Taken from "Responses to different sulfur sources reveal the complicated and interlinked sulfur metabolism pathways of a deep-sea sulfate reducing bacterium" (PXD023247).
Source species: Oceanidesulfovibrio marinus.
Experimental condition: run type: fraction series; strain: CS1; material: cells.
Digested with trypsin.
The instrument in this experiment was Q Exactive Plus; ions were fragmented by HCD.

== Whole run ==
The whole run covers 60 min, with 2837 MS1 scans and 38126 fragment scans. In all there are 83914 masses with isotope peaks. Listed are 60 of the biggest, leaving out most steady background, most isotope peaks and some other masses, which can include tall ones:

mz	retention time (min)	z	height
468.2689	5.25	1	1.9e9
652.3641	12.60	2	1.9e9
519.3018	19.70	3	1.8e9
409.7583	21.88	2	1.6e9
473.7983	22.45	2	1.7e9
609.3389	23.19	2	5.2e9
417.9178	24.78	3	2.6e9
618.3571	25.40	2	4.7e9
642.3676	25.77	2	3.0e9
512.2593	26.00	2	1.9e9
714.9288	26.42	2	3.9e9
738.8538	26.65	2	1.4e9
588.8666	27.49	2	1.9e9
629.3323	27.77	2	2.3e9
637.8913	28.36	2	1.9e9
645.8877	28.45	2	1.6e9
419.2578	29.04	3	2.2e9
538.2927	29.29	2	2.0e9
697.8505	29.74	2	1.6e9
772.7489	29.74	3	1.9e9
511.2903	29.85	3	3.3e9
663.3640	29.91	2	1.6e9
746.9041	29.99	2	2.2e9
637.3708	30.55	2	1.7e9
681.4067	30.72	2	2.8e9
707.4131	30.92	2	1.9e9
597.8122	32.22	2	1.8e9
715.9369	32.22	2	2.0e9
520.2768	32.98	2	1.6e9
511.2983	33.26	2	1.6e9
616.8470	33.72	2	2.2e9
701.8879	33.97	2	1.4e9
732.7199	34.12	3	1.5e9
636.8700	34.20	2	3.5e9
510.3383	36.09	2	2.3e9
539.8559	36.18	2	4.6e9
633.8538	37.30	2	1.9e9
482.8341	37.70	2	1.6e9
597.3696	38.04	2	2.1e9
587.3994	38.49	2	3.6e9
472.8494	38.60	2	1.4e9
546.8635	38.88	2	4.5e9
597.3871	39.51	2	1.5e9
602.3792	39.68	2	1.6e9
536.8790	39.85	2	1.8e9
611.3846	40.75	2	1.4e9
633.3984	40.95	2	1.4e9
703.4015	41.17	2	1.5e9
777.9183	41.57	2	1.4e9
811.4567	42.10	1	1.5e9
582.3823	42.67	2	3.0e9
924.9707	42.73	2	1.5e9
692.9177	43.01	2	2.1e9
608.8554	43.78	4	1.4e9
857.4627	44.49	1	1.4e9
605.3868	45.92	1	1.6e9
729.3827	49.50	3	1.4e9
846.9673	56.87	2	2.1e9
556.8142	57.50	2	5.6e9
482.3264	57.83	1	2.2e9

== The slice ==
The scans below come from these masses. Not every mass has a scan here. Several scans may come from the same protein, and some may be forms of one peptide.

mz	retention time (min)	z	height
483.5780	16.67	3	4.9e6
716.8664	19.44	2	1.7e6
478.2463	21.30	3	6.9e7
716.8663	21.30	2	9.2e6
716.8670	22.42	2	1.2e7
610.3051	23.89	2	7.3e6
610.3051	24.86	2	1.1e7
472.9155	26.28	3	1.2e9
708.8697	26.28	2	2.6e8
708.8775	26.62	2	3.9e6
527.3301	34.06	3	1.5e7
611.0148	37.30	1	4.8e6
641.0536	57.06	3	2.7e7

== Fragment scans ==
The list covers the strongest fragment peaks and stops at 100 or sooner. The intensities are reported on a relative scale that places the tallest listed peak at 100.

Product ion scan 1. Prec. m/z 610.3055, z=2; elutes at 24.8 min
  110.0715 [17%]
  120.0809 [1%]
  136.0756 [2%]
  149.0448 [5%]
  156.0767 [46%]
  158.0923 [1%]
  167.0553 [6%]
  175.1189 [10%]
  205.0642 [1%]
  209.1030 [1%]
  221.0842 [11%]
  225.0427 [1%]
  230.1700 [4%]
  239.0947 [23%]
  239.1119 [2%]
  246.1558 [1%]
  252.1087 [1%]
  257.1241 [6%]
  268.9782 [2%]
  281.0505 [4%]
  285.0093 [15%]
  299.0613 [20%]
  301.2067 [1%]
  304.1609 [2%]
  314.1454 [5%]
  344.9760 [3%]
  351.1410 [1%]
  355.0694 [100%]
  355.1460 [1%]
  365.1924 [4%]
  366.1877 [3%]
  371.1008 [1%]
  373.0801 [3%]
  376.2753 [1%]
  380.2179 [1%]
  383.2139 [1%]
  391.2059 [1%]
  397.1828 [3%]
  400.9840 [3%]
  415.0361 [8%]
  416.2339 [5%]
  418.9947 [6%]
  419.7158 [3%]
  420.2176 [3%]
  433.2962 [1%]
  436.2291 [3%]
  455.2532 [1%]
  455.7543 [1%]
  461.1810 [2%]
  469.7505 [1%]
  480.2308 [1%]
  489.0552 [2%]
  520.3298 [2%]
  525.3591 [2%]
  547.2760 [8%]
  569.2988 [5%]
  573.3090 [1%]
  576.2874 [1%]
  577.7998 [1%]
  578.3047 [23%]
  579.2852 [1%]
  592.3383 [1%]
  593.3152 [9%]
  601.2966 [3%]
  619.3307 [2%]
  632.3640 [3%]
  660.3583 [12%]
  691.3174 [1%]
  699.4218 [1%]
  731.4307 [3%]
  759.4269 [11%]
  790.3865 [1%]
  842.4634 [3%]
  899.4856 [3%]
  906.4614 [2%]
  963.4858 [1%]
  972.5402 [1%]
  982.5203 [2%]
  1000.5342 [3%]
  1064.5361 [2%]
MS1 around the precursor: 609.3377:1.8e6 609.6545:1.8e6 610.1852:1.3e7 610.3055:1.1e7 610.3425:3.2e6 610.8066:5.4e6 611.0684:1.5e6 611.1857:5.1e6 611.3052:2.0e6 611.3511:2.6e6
Fragment matches: y1 +H at 156.08 | y2 +T at 257.12 | y3 +G at 314.15 | y4 +M(ox) at 461.18 | b1 +(tmt)-A at 301.21 | b2 +D at 416.23 | b3 +M at 547.28 | b4 +I at 660.36 | b5 +V at 759.43 | b6 +M(ox) at 906.46 | b7 +G at 963.49 | b8 +T at 1064.54 | y2-H2O at 239.11 | y4-CH4SO at 397.18 | b6-CH4SO at 842.46 | b7-CH4SO at 899.49 | b8-CH4SO at 1000.53 | a4 at 632.36 | a5 at 731.43 | p-CH4SO²⁺ at 578.30 | p-H2O²⁺ at 601.30 | H immonium at 110.07 | cleaved tag at 230.17
Interpretation: (tmt)-ADMIVM(ox)GTH
Match confidence: 0.99

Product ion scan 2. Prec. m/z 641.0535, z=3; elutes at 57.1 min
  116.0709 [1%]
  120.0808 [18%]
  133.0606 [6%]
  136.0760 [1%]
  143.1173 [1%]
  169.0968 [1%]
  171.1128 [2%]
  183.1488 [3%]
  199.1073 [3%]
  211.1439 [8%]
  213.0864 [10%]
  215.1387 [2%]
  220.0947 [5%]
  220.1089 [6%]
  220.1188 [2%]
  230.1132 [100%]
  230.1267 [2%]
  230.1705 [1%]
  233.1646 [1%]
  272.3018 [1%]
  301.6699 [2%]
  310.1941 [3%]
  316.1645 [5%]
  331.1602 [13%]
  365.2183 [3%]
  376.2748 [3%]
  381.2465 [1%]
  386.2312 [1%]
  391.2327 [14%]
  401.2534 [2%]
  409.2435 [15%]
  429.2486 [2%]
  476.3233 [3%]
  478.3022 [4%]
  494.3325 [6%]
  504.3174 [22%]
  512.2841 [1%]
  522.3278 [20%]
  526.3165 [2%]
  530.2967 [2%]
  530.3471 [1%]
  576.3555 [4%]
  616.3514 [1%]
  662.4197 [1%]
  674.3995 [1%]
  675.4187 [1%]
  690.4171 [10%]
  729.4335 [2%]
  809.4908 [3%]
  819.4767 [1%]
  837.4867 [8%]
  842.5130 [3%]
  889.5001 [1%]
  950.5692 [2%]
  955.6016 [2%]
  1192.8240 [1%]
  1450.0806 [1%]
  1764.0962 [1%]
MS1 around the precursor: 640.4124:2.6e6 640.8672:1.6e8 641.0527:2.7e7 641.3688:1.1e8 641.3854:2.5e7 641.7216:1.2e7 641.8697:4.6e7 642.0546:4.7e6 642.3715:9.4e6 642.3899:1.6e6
Fragment matches: y1 +K(tmt) at 376.27 | y3 +AE at 576.36 | y4 +V at 675.42 | y6 +GS at 819.48 | b4 at 616.35 | b5 +L at 729.43 | b6 +I at 842.51 | b7 +L at 955.60 | F immonium at 120.08 | cleaved tag at 230.17
Interpretation: (tmt)-TGIDLILFGSVAEK(tmt)
Match confidence: 0.90

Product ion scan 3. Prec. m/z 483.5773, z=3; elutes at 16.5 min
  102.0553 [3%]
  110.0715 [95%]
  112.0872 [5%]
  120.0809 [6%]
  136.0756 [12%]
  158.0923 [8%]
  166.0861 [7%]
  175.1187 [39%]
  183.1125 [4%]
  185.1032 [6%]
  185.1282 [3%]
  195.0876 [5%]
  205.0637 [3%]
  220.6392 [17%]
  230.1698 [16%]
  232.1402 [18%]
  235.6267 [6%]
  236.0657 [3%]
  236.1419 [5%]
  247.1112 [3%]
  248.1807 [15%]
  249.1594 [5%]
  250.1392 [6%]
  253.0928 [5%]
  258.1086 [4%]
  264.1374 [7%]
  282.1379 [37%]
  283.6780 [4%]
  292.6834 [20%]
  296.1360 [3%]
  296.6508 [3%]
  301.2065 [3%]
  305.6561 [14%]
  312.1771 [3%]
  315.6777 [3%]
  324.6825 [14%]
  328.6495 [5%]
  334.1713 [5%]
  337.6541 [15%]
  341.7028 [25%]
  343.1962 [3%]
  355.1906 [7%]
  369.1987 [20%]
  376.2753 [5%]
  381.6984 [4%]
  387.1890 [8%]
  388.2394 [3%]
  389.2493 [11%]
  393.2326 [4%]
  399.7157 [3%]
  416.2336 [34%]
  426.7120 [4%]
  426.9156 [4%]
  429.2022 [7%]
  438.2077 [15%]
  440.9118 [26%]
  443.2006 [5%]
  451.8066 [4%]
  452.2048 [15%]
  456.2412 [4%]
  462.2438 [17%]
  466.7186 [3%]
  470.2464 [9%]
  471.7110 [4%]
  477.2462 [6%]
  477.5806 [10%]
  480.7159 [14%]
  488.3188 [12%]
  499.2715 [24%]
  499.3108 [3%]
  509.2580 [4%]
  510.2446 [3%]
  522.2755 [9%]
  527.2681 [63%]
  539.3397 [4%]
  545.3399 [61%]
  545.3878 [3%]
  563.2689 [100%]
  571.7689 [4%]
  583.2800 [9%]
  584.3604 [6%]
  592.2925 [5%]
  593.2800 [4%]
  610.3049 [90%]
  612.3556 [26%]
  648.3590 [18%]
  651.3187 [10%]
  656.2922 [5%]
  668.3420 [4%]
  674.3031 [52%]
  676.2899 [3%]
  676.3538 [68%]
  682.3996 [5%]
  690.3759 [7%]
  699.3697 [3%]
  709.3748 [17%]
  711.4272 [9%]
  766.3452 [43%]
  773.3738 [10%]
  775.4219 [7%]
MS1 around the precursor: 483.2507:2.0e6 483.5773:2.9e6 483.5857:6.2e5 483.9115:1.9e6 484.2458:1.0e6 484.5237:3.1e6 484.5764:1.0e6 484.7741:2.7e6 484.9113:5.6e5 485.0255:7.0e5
Fragment matches: y1 +R at 175.12 | y2 +G at 232.14 | y3 +H at 369.20 | y3²⁺ at 185.10 | y4 +T at 470.25 | y4²⁺ at 235.63 | y5 +G at 527.27 | y5²⁺ at 264.14 | y6 +M(ox) at 674.30 | y6²⁺ at 337.65 | y7 +V at 773.37 | y7²⁺ at 387.19 | b1 +(tmt)-A at 301.21 | b2 +D at 416.23 | b3 +M(ox) at 563.27 | b4 +I at 676.35 | b5 +V at 775.42 | y1-NH3 at 158.09 | y5-H2O at 509.26 | y5-NH3 at 510.24 | y6-CH4SO at 610.30 | y6-H2O at 656.29 | y6-CH4SO²⁺ at 305.66 | y6-H2O²⁺ at 328.65 | y7-CH4SO at 709.37 | y7-CH4SO²⁺ at 355.19 | b3-CH4SO at 499.27 | b4-CH4SO at 612.36 | b5-CH4SO at 711.43 | a2 at 388.24 | a4 at 648.36 | p-CH4SO³⁺ at 462.24 | HG internal at 195.09 | M(ox)G internal at 205.06 | VM(ox) internal at 247.11 | GTH internal at 296.14 | H immonium at 110.07 | R-NH3 immonium at 112.09 | cleaved tag at 230.17
Interpretation: (tmt)-ADM(ox)IVM(ox)GTHGR
Match confidence: 0.99

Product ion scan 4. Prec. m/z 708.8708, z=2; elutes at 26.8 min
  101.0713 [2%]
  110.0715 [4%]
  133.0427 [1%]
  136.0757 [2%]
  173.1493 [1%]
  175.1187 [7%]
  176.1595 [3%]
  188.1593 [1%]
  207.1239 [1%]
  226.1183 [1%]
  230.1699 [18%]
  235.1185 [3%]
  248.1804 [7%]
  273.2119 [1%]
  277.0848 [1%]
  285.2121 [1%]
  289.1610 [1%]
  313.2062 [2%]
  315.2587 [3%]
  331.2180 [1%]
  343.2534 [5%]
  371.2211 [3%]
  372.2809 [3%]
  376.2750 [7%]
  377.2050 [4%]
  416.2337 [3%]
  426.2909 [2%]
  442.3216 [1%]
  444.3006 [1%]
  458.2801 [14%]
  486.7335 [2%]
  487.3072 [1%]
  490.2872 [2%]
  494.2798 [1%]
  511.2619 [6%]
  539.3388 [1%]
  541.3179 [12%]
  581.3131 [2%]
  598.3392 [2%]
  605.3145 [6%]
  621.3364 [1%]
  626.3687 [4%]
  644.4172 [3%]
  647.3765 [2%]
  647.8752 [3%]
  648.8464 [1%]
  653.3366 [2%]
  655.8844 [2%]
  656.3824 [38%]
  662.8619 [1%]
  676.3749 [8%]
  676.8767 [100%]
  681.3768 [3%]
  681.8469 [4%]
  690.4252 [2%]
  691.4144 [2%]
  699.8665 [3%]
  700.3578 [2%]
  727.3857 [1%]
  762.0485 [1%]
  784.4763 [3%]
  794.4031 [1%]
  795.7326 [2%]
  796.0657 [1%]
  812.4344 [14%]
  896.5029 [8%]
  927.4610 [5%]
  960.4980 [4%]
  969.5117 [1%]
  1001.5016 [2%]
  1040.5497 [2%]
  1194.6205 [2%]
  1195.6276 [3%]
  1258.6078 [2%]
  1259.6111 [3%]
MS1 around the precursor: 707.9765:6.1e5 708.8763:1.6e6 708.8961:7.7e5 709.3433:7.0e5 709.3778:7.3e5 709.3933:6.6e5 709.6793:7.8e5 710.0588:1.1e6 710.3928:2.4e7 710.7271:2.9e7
Fragment matches: y1 +R at 175.12 | y9 at 1001.50 | b2 +(tmt)-AD at 416.23 | a1 at 273.21 | p-H2O²⁺ at 699.87 | p-NH3²⁺ at 700.36 | H immonium at 110.07 | cleaved tag at 230.17
Interpretation: (tmt)-ADMIVMGTHGR
Match confidence: 0.45
Other contenders: other 0.55

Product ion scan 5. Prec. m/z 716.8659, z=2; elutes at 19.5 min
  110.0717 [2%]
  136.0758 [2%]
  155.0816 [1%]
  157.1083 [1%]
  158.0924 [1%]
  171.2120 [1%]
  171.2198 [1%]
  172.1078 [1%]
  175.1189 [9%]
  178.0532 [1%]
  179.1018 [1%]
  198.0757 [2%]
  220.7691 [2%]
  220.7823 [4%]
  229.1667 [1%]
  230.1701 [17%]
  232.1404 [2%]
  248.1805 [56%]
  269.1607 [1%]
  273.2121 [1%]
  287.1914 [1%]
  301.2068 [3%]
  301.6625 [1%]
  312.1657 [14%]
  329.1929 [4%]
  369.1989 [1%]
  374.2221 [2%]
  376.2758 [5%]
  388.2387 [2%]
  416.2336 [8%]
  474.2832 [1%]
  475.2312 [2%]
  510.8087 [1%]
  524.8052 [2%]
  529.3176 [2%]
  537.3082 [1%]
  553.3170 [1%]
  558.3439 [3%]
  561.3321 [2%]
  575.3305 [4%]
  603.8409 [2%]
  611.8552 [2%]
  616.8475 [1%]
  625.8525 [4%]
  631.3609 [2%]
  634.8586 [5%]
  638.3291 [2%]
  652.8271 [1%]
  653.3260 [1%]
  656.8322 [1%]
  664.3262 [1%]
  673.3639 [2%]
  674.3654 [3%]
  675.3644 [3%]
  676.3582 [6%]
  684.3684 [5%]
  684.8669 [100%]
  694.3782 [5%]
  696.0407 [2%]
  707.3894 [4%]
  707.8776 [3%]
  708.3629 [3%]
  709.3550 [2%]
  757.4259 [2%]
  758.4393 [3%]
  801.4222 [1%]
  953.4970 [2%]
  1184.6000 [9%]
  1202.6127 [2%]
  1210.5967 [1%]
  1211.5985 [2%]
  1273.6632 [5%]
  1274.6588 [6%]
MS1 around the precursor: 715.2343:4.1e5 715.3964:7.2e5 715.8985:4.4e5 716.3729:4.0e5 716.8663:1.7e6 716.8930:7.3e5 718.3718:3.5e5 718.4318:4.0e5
Against scan 3, this peptide measures about 15.99 Da lighter. The peaks in common include that scan's b1, b2, b4, y1, y2 and y3.
Fragment matches: y1 +R at 175.12 | y2 +G at 232.14 | y3 +H at 369.20 | b1 +(tmt)-A at 301.21 | b2 +D at 416.23 | b4 +M(ox)I at 676.36 | y1-H2O at 157.11 | y1-NH3 at 158.09 | y9-CH4SO at 953.50 | a1 at 273.21 | a2 at 388.24 | p-CH4SO²⁺ at 684.87 | H immonium at 110.07 | cleaved tag at 230.17
Interpretation: (tmt)-ADM(ox)IVMGTHGR
Match confidence: 0.85
Other contenders: other 0.15

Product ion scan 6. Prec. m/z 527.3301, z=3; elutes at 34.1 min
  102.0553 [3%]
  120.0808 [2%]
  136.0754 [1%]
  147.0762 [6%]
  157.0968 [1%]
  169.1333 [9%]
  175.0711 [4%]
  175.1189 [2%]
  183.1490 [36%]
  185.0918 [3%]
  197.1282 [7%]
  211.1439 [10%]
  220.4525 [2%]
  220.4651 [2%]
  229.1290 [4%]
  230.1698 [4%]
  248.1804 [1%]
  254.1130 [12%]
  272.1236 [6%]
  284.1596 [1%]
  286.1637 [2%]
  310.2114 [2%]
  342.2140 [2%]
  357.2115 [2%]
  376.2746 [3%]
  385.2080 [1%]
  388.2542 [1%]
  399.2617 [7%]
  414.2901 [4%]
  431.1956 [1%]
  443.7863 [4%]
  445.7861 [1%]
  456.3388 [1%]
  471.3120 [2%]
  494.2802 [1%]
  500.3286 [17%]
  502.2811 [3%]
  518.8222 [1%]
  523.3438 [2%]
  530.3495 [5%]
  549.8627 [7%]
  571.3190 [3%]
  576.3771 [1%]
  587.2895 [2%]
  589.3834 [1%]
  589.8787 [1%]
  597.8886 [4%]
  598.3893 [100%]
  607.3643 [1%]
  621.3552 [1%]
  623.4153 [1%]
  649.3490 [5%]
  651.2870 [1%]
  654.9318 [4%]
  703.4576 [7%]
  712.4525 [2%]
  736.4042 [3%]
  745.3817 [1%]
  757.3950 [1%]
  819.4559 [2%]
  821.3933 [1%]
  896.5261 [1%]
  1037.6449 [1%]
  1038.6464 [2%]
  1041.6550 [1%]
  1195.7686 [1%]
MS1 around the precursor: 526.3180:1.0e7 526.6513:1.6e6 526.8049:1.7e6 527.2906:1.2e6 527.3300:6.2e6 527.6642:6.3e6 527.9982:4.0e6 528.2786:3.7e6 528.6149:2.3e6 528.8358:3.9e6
Fragment matches: y1 +K(tmt) at 376.27 | y3 +PG at 530.35 | y6²⁺ +TVR at 443.79 | y7²⁺ +L at 500.33 | y8²⁺ +V at 549.86 | y9 +P at 1195.77 | y9²⁺ at 598.39 | y10²⁺ +I at 654.93 | y11²⁺ +P at 703.46 | b2 +SS at 175.07 | b3 +P at 272.12 | b4 +I at 385.21 | y9-H2O²⁺ at 589.38 | y9-NH3²⁺ at 589.88 | b3-H2O at 254.11 | a2 at 147.08 | a4 at 357.21 | SP-CO internal at 157.10 | PV-CO internal at 169.13 | PI-CO internal at 183.15 | SP internal at 185.09 | PV internal at 197.13 | PI internal at 211.14 | IPV internal at 310.21 | cleaved tag at 230.17
Interpretation: SSPIPVLTVRPGK(tmt)
Match confidence: 0.99

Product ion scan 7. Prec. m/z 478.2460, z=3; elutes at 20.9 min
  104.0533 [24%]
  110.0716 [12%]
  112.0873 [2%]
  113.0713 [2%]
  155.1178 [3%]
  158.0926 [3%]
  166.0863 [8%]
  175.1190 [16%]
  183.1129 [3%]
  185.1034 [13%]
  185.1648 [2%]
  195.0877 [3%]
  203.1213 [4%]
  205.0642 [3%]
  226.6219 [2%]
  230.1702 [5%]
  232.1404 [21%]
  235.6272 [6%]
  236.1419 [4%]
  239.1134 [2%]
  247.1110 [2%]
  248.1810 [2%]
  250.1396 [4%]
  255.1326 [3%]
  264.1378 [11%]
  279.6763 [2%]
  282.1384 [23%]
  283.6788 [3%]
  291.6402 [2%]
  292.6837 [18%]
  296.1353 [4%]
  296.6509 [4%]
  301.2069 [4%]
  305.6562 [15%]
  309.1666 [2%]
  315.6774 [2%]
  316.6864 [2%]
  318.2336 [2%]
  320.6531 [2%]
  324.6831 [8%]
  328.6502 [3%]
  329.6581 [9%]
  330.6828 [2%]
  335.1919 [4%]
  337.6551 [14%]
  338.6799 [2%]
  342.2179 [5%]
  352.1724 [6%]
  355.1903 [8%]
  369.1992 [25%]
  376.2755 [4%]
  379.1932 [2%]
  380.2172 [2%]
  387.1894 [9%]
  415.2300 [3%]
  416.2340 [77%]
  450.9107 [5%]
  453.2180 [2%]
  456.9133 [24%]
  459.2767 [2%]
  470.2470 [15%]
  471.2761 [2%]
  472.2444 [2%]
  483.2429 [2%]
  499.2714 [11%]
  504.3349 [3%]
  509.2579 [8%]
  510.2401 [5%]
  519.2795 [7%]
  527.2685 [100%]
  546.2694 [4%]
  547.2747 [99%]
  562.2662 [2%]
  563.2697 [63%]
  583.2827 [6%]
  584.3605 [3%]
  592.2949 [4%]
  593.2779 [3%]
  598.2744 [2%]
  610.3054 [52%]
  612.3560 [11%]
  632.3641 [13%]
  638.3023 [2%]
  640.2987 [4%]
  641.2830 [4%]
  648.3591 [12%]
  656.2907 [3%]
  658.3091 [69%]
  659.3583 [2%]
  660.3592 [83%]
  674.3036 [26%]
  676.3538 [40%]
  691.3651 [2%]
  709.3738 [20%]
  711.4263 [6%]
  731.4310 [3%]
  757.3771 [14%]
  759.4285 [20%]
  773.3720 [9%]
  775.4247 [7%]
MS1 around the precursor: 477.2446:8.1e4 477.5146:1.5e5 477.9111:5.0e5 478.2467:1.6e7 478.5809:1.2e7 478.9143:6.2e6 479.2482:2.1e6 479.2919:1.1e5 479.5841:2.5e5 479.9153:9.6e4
The same neutral mass as scan 5, in a different charge state. The peaks in common include that scan's b1, b2, b4, y1, y2 and y3.
Fragment matches: y1 +R at 175.12 | y2 +G at 232.14 | y3 +H at 369.20 | y3²⁺ at 185.10 | y4 +T at 470.25 | y4²⁺ at 235.63 | y5 +G at 527.27 | y5²⁺ at 264.14 | y6 +M at 658.31 | y6²⁺ at 329.66 | y7 +V at 757.38 | y7²⁺ at 379.19 | b1 +(tmt)-A at 301.21 | b2 +D at 416.23 | b3 +M(ox) at 563.27 | b4 +I at 676.35 | b5 +V at 775.42 | y1-NH3 at 158.09 | y3-NH3 at 352.17 | y4-NH3 at 453.22 | y4-H2O²⁺ at 226.62 | y5-NH3 at 510.24 | y5-H2O²⁺ at 255.13 | y6-H2O at 640.30 | y6-NH3 at 641.28 | y6-H2O²⁺ at 320.65 | b3-CH4SO at 499.27 | b4-CH4SO at 612.36 | b5-CH4SO at 711.43 | b9-H2O²⁺ at 592.29 | a4 at 648.36 | p-CH4SO³⁺ at 456.91 | p-H2O³⁺ at 472.24 | HG internal at 195.09 | TH internal at 239.11 | GTH internal at 296.14 | M immonium at 104.05 | H immonium at 110.07 | R-NH3 immonium at 112.09 | cleaved tag at 230.17
Interpretation: (tmt)-ADM(ox)IVMGTHGR
Match confidence: 0.98

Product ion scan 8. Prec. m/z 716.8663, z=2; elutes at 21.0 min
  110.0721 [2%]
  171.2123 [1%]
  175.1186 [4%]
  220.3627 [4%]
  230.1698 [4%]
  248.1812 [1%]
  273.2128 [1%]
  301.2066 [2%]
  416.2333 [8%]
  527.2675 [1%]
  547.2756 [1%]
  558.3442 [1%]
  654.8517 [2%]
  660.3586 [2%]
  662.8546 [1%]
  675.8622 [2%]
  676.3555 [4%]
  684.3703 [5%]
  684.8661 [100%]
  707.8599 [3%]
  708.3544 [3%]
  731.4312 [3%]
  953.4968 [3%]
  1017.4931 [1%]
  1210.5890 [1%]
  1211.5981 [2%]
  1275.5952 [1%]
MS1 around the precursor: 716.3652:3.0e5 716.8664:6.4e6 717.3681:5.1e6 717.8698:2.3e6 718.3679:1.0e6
The same precursor as scan 5, but 2 min later. A modification may sit on another residue here, which would move the fragments between the two sites. The peaks in common include that scan's b1, b2 and y1.
Fragment matches: y1 +R at 175.12 | y5 at 527.27 | y9 at 1017.49 | b1 +(tmt)-A at 301.21 | b2 +D at 416.23 | b3 +M at 547.28 | b4 +I at 660.36 | y9-CH4SO at 953.50 | a1 at 273.21 | p-CH4SO²⁺ at 684.87 | p-H2O²⁺ at 707.86 | p-NH3²⁺ at 708.35 | H immonium at 110.07 | cleaved tag at 230.17
Interpretation: (tmt)-ADMIVM(ox)GTHGR
Match confidence: 0.98

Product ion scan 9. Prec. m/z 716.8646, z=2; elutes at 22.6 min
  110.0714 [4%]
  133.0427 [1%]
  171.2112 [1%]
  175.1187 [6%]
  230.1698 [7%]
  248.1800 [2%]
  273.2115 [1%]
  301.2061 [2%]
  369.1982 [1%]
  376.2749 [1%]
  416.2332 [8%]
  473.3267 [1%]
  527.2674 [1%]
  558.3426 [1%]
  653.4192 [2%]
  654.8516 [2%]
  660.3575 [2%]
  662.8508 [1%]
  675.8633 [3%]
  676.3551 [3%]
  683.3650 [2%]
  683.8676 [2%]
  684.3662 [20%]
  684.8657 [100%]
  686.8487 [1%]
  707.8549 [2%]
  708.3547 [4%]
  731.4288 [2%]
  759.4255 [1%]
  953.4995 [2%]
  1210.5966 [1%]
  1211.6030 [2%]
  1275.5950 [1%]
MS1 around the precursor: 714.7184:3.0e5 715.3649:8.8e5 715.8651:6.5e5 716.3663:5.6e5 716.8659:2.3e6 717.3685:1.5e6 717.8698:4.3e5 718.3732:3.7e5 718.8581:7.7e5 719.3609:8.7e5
Same neutral mass as scan 7, at another charge, but 2 min later. A modification may sit on another residue here, which would move the fragments between the two sites. The peaks in common include scan 7's b1, b2, y1, y3 and y5.
Fragment matches: y1 +R at 175.12 | y3 +HG at 369.20 | y5 +GT at 527.27 | b1 +(tmt)-A at 301.21 | b2 +D at 416.23 | b4 +MI at 660.36 | b5 +V at 759.43 | y9-CH4SO at 953.50 | a1 at 273.21 | a5 at 731.43 | p-CH4SO²⁺ at 684.87 | p-H2O²⁺ at 707.85 | p-NH3²⁺ at 708.35 | H immonium at 110.07 | cleaved tag at 230.17
Interpretation: (tmt)-ADMIVM(ox)GTHGR
Match confidence: 0.98

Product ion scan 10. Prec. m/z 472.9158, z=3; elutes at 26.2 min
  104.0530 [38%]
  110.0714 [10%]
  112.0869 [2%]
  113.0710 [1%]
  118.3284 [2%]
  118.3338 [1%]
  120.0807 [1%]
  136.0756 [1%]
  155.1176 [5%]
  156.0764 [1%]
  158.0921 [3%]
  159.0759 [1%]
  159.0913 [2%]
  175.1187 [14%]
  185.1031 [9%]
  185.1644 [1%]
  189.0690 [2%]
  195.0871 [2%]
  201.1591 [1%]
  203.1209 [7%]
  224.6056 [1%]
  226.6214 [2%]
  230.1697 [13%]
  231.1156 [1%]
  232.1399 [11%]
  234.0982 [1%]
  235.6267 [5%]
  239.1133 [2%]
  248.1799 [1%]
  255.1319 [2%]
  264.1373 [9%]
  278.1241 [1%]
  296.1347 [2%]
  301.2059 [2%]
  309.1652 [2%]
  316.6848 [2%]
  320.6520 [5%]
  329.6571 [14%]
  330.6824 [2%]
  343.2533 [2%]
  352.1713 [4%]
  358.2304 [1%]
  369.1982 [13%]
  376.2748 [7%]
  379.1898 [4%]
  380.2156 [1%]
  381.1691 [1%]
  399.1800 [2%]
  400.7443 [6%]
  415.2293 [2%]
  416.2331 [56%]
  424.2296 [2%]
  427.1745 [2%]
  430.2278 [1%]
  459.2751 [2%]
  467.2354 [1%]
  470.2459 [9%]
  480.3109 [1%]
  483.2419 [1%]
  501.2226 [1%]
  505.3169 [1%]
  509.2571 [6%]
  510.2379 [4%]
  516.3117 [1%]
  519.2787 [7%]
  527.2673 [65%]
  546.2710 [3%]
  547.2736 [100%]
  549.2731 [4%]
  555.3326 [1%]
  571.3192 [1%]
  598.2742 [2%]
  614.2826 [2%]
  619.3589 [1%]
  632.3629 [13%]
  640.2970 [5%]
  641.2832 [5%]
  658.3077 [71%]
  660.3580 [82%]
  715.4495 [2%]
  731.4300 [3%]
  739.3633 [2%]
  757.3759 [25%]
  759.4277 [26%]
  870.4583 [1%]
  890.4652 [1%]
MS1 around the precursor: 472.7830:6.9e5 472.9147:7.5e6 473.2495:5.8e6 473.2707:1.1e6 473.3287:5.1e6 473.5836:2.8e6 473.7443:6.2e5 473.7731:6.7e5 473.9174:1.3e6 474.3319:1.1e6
Compared with scan 9, this peptide measures about 15.99 Da lighter. Recurring here: scan 9's b1, b2, b4, b5, y1, y3 and y5.
Fragment matches: y1 +R at 175.12 | y2 +G at 232.14 | y3 +H at 369.20 | y3²⁺ at 185.10 | y4 +T at 470.25 | y4²⁺ at 235.63 | y5 +G at 527.27 | y5²⁺ at 264.14 | y6 +M at 658.31 | y6²⁺ at 329.66 | y7 +V at 757.38 | y7²⁺ at 379.19 | y8 +I at 870.46 | b1 +(tmt)-A at 301.21 | b2 +D at 416.23 | b3 +M at 547.27 | b4 +I at 660.36 | b5 +V at 759.43 | b6 +M at 890.47 | y1-NH3 at 158.09 | y3-NH3 at 352.17 | y4-H2O²⁺ at 226.62 | y5-H2O at 509.26 | y5-NH3 at 510.24 | y5-H2O²⁺ at 255.13 | y6-H2O at 640.30 | y6-NH3 at 641.28 | y6-H2O²⁺ at 320.65 | y7-H2O at 739.36 | a3 at 519.28 | a4 at 632.36 | a5 at 731.43 | p-NH3³⁺ at 467.24 | GT internal at 159.08 | MG internal at 189.07 | HG internal at 195.09 | VM-CO internal at 203.12 | VM internal at 231.12 | TH internal at 239.11 | GTH-H2O internal at 278.12 | GTH internal at 296.13 | MGTH internal at 427.17 | M immonium at 104.05 | H immonium at 110.07 | R-NH3 immonium at 112.09 | cleaved tag at 230.17
Interpretation: (tmt)-ADMIVMGTHGR
Match confidence: 0.99

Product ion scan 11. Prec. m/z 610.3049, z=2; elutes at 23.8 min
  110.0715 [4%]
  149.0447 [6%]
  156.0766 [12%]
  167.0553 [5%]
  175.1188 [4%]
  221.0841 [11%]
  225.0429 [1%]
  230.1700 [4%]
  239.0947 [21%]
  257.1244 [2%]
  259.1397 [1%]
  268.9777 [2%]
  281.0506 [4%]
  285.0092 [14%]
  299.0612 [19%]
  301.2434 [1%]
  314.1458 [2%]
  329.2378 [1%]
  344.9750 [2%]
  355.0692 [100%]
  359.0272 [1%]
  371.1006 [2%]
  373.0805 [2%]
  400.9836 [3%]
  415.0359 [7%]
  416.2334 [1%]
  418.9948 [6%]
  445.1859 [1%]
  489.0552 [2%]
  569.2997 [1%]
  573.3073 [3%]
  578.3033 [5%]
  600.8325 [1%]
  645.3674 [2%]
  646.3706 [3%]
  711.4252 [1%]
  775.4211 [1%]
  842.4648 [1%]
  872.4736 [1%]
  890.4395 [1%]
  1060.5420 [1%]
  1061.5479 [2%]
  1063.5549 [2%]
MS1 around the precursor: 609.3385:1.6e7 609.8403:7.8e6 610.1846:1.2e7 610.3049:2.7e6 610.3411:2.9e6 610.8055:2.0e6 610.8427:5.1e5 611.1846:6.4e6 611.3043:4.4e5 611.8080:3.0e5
The same precursor as scan 1. A modification may sit on another residue here, which would move the fragments between the two sites. Recurring here: that scan's b2, y1, y2 and y3.
Fragment matches: y1 +H at 156.08 | y2 +T at 257.12 | y3 +G at 314.15 | y4 +M at 445.19 | b2 +(tmt)-AD at 416.23 | b5 +M(ox)IV at 775.42 | b5-CH4SO at 711.43 | b6-CH4SO at 842.46 | p-CH4SO²⁺ at 578.30 | H immonium at 110.07 | cleaved tag at 230.17
Interpretation: (tmt)-ADM(ox)IVMGTH
Match confidence: 0.80
Other contenders: other 0.20

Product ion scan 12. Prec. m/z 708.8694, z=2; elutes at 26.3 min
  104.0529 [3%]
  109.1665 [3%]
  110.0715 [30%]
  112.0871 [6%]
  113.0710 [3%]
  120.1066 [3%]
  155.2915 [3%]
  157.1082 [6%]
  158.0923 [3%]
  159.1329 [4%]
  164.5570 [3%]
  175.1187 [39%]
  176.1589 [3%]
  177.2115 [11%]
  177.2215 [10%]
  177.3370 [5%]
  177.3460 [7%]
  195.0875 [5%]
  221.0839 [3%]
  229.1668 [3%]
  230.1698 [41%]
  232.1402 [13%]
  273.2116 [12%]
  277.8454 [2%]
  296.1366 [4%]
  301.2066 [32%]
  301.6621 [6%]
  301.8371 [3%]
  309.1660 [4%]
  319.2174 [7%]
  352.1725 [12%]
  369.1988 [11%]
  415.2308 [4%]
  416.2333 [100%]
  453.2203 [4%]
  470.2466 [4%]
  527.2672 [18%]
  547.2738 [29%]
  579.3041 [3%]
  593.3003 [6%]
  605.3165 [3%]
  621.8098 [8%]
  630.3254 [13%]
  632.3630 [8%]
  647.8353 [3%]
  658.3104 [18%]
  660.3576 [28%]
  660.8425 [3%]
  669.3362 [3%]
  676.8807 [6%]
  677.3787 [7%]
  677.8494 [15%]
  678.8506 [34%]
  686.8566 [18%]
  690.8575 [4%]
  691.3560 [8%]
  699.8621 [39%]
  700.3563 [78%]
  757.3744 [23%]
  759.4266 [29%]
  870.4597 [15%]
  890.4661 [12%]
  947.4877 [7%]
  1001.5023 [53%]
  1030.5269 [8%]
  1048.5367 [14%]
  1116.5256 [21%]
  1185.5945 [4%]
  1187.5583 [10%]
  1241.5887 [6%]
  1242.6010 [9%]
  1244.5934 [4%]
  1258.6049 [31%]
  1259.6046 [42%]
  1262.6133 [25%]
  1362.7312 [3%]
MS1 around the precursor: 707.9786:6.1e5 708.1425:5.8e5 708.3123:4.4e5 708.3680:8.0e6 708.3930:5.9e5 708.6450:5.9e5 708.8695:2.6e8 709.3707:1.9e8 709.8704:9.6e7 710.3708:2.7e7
Same neutral mass as scan 10, in a different charge state and at about the same time. Recurring here: scan 10's y1, y2, y3, y4, y5, y6, y7 and y8.
Fragment matches: y1 +R at 175.12 | y2 +G at 232.14 | y3 +H at 369.20 | y4 +T at 470.25 | y5 +G at 527.27 | y6 +M at 658.31 | y7 +V at 757.37 | y8 +I at 870.46 | y9 +M at 1001.50 | y10 +D at 1116.53 | b1 +(tmt)-A at 301.21 | b2 +D at 416.23 | b3 +M at 547.27 | b4 +I at 660.36 | b5 +V at 759.43 | b6 +M at 890.47 | b7 +G at 947.49 | b8 +T at 1048.54 | b9 +H at 1185.59 | b9²⁺ at 593.30 | b10²⁺ +G at 621.81 | y1-H2O at 157.11 | y1-NH3 at 158.09 | y3-NH3 at 352.17 | y4-NH3 at 453.22 | b8-H2O at 1030.53 | a1 at 273.21 | a4 at 632.36 | p-H2O²⁺ at 699.86 | p-NH3²⁺ at 700.36 | HG internal at 195.09 | GTH internal at 296.14 | M immonium at 104.05 | H immonium at 110.07 | R-NH3 immonium at 112.09 | cleaved tag at 230.17
Interpretation: (tmt)-ADMIVMGTHGR
Match confidence: 0.99

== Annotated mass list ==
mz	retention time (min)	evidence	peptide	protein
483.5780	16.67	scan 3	(tmt)-ADM(ox)IVM(ox)GTHGR	Universal stress protein (A0A6P1ZEU8)
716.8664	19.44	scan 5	(tmt)-ADM(ox)IVMGTHGR	Universal stress protein (A0A6P1ZEU8)
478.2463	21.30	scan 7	(tmt)-ADM(ox)IVMGTHGR	Universal stress protein (A0A6P1ZEU8)
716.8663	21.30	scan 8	(tmt)-ADMIVM(ox)GTHGR	Universal stress protein (A0A6P1ZEU8)
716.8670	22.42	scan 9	(tmt)-ADMIVM(ox)GTHGR	Universal stress protein (A0A6P1ZEU8)
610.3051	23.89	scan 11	(tmt)-ADM(ox)IVMGTH (uncertain)	Universal stress protein (A0A6P1ZEU8), if the peptide is right
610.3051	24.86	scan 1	(tmt)-ADMIVM(ox)GTH	Universal stress protein (A0A6P1ZEU8)
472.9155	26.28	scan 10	(tmt)-ADMIVMGTHGR	Universal stress protein (A0A6P1ZEU8)
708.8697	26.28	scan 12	(tmt)-ADMIVMGTHGR	Universal stress protein (A0A6P1ZEU8)
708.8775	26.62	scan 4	(tmt)-ADMIVMGTHGR (only a guess)	Universal stress protein (A0A6P1ZEU8), if the peptide is right
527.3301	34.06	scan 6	SSPIPVLTVRPGK(tmt)	Universal stress protein (A0A6P1ZEU8)
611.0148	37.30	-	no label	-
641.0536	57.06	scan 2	(tmt)-TGIDLILFGSVAEK(tmt)	Universal stress protein (A0A6P1ZEU8)

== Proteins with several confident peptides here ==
- Scans 1, 2, 3, 5, 6, 7, 8, 9, 10 and 12: 4 peptides of Universal stress protein (DQK91_14600, A0A6P1ZEU8). These scans cover residues 107-131 and 135-147 of its 147 residues. Scans 4 and 11 may belong here too.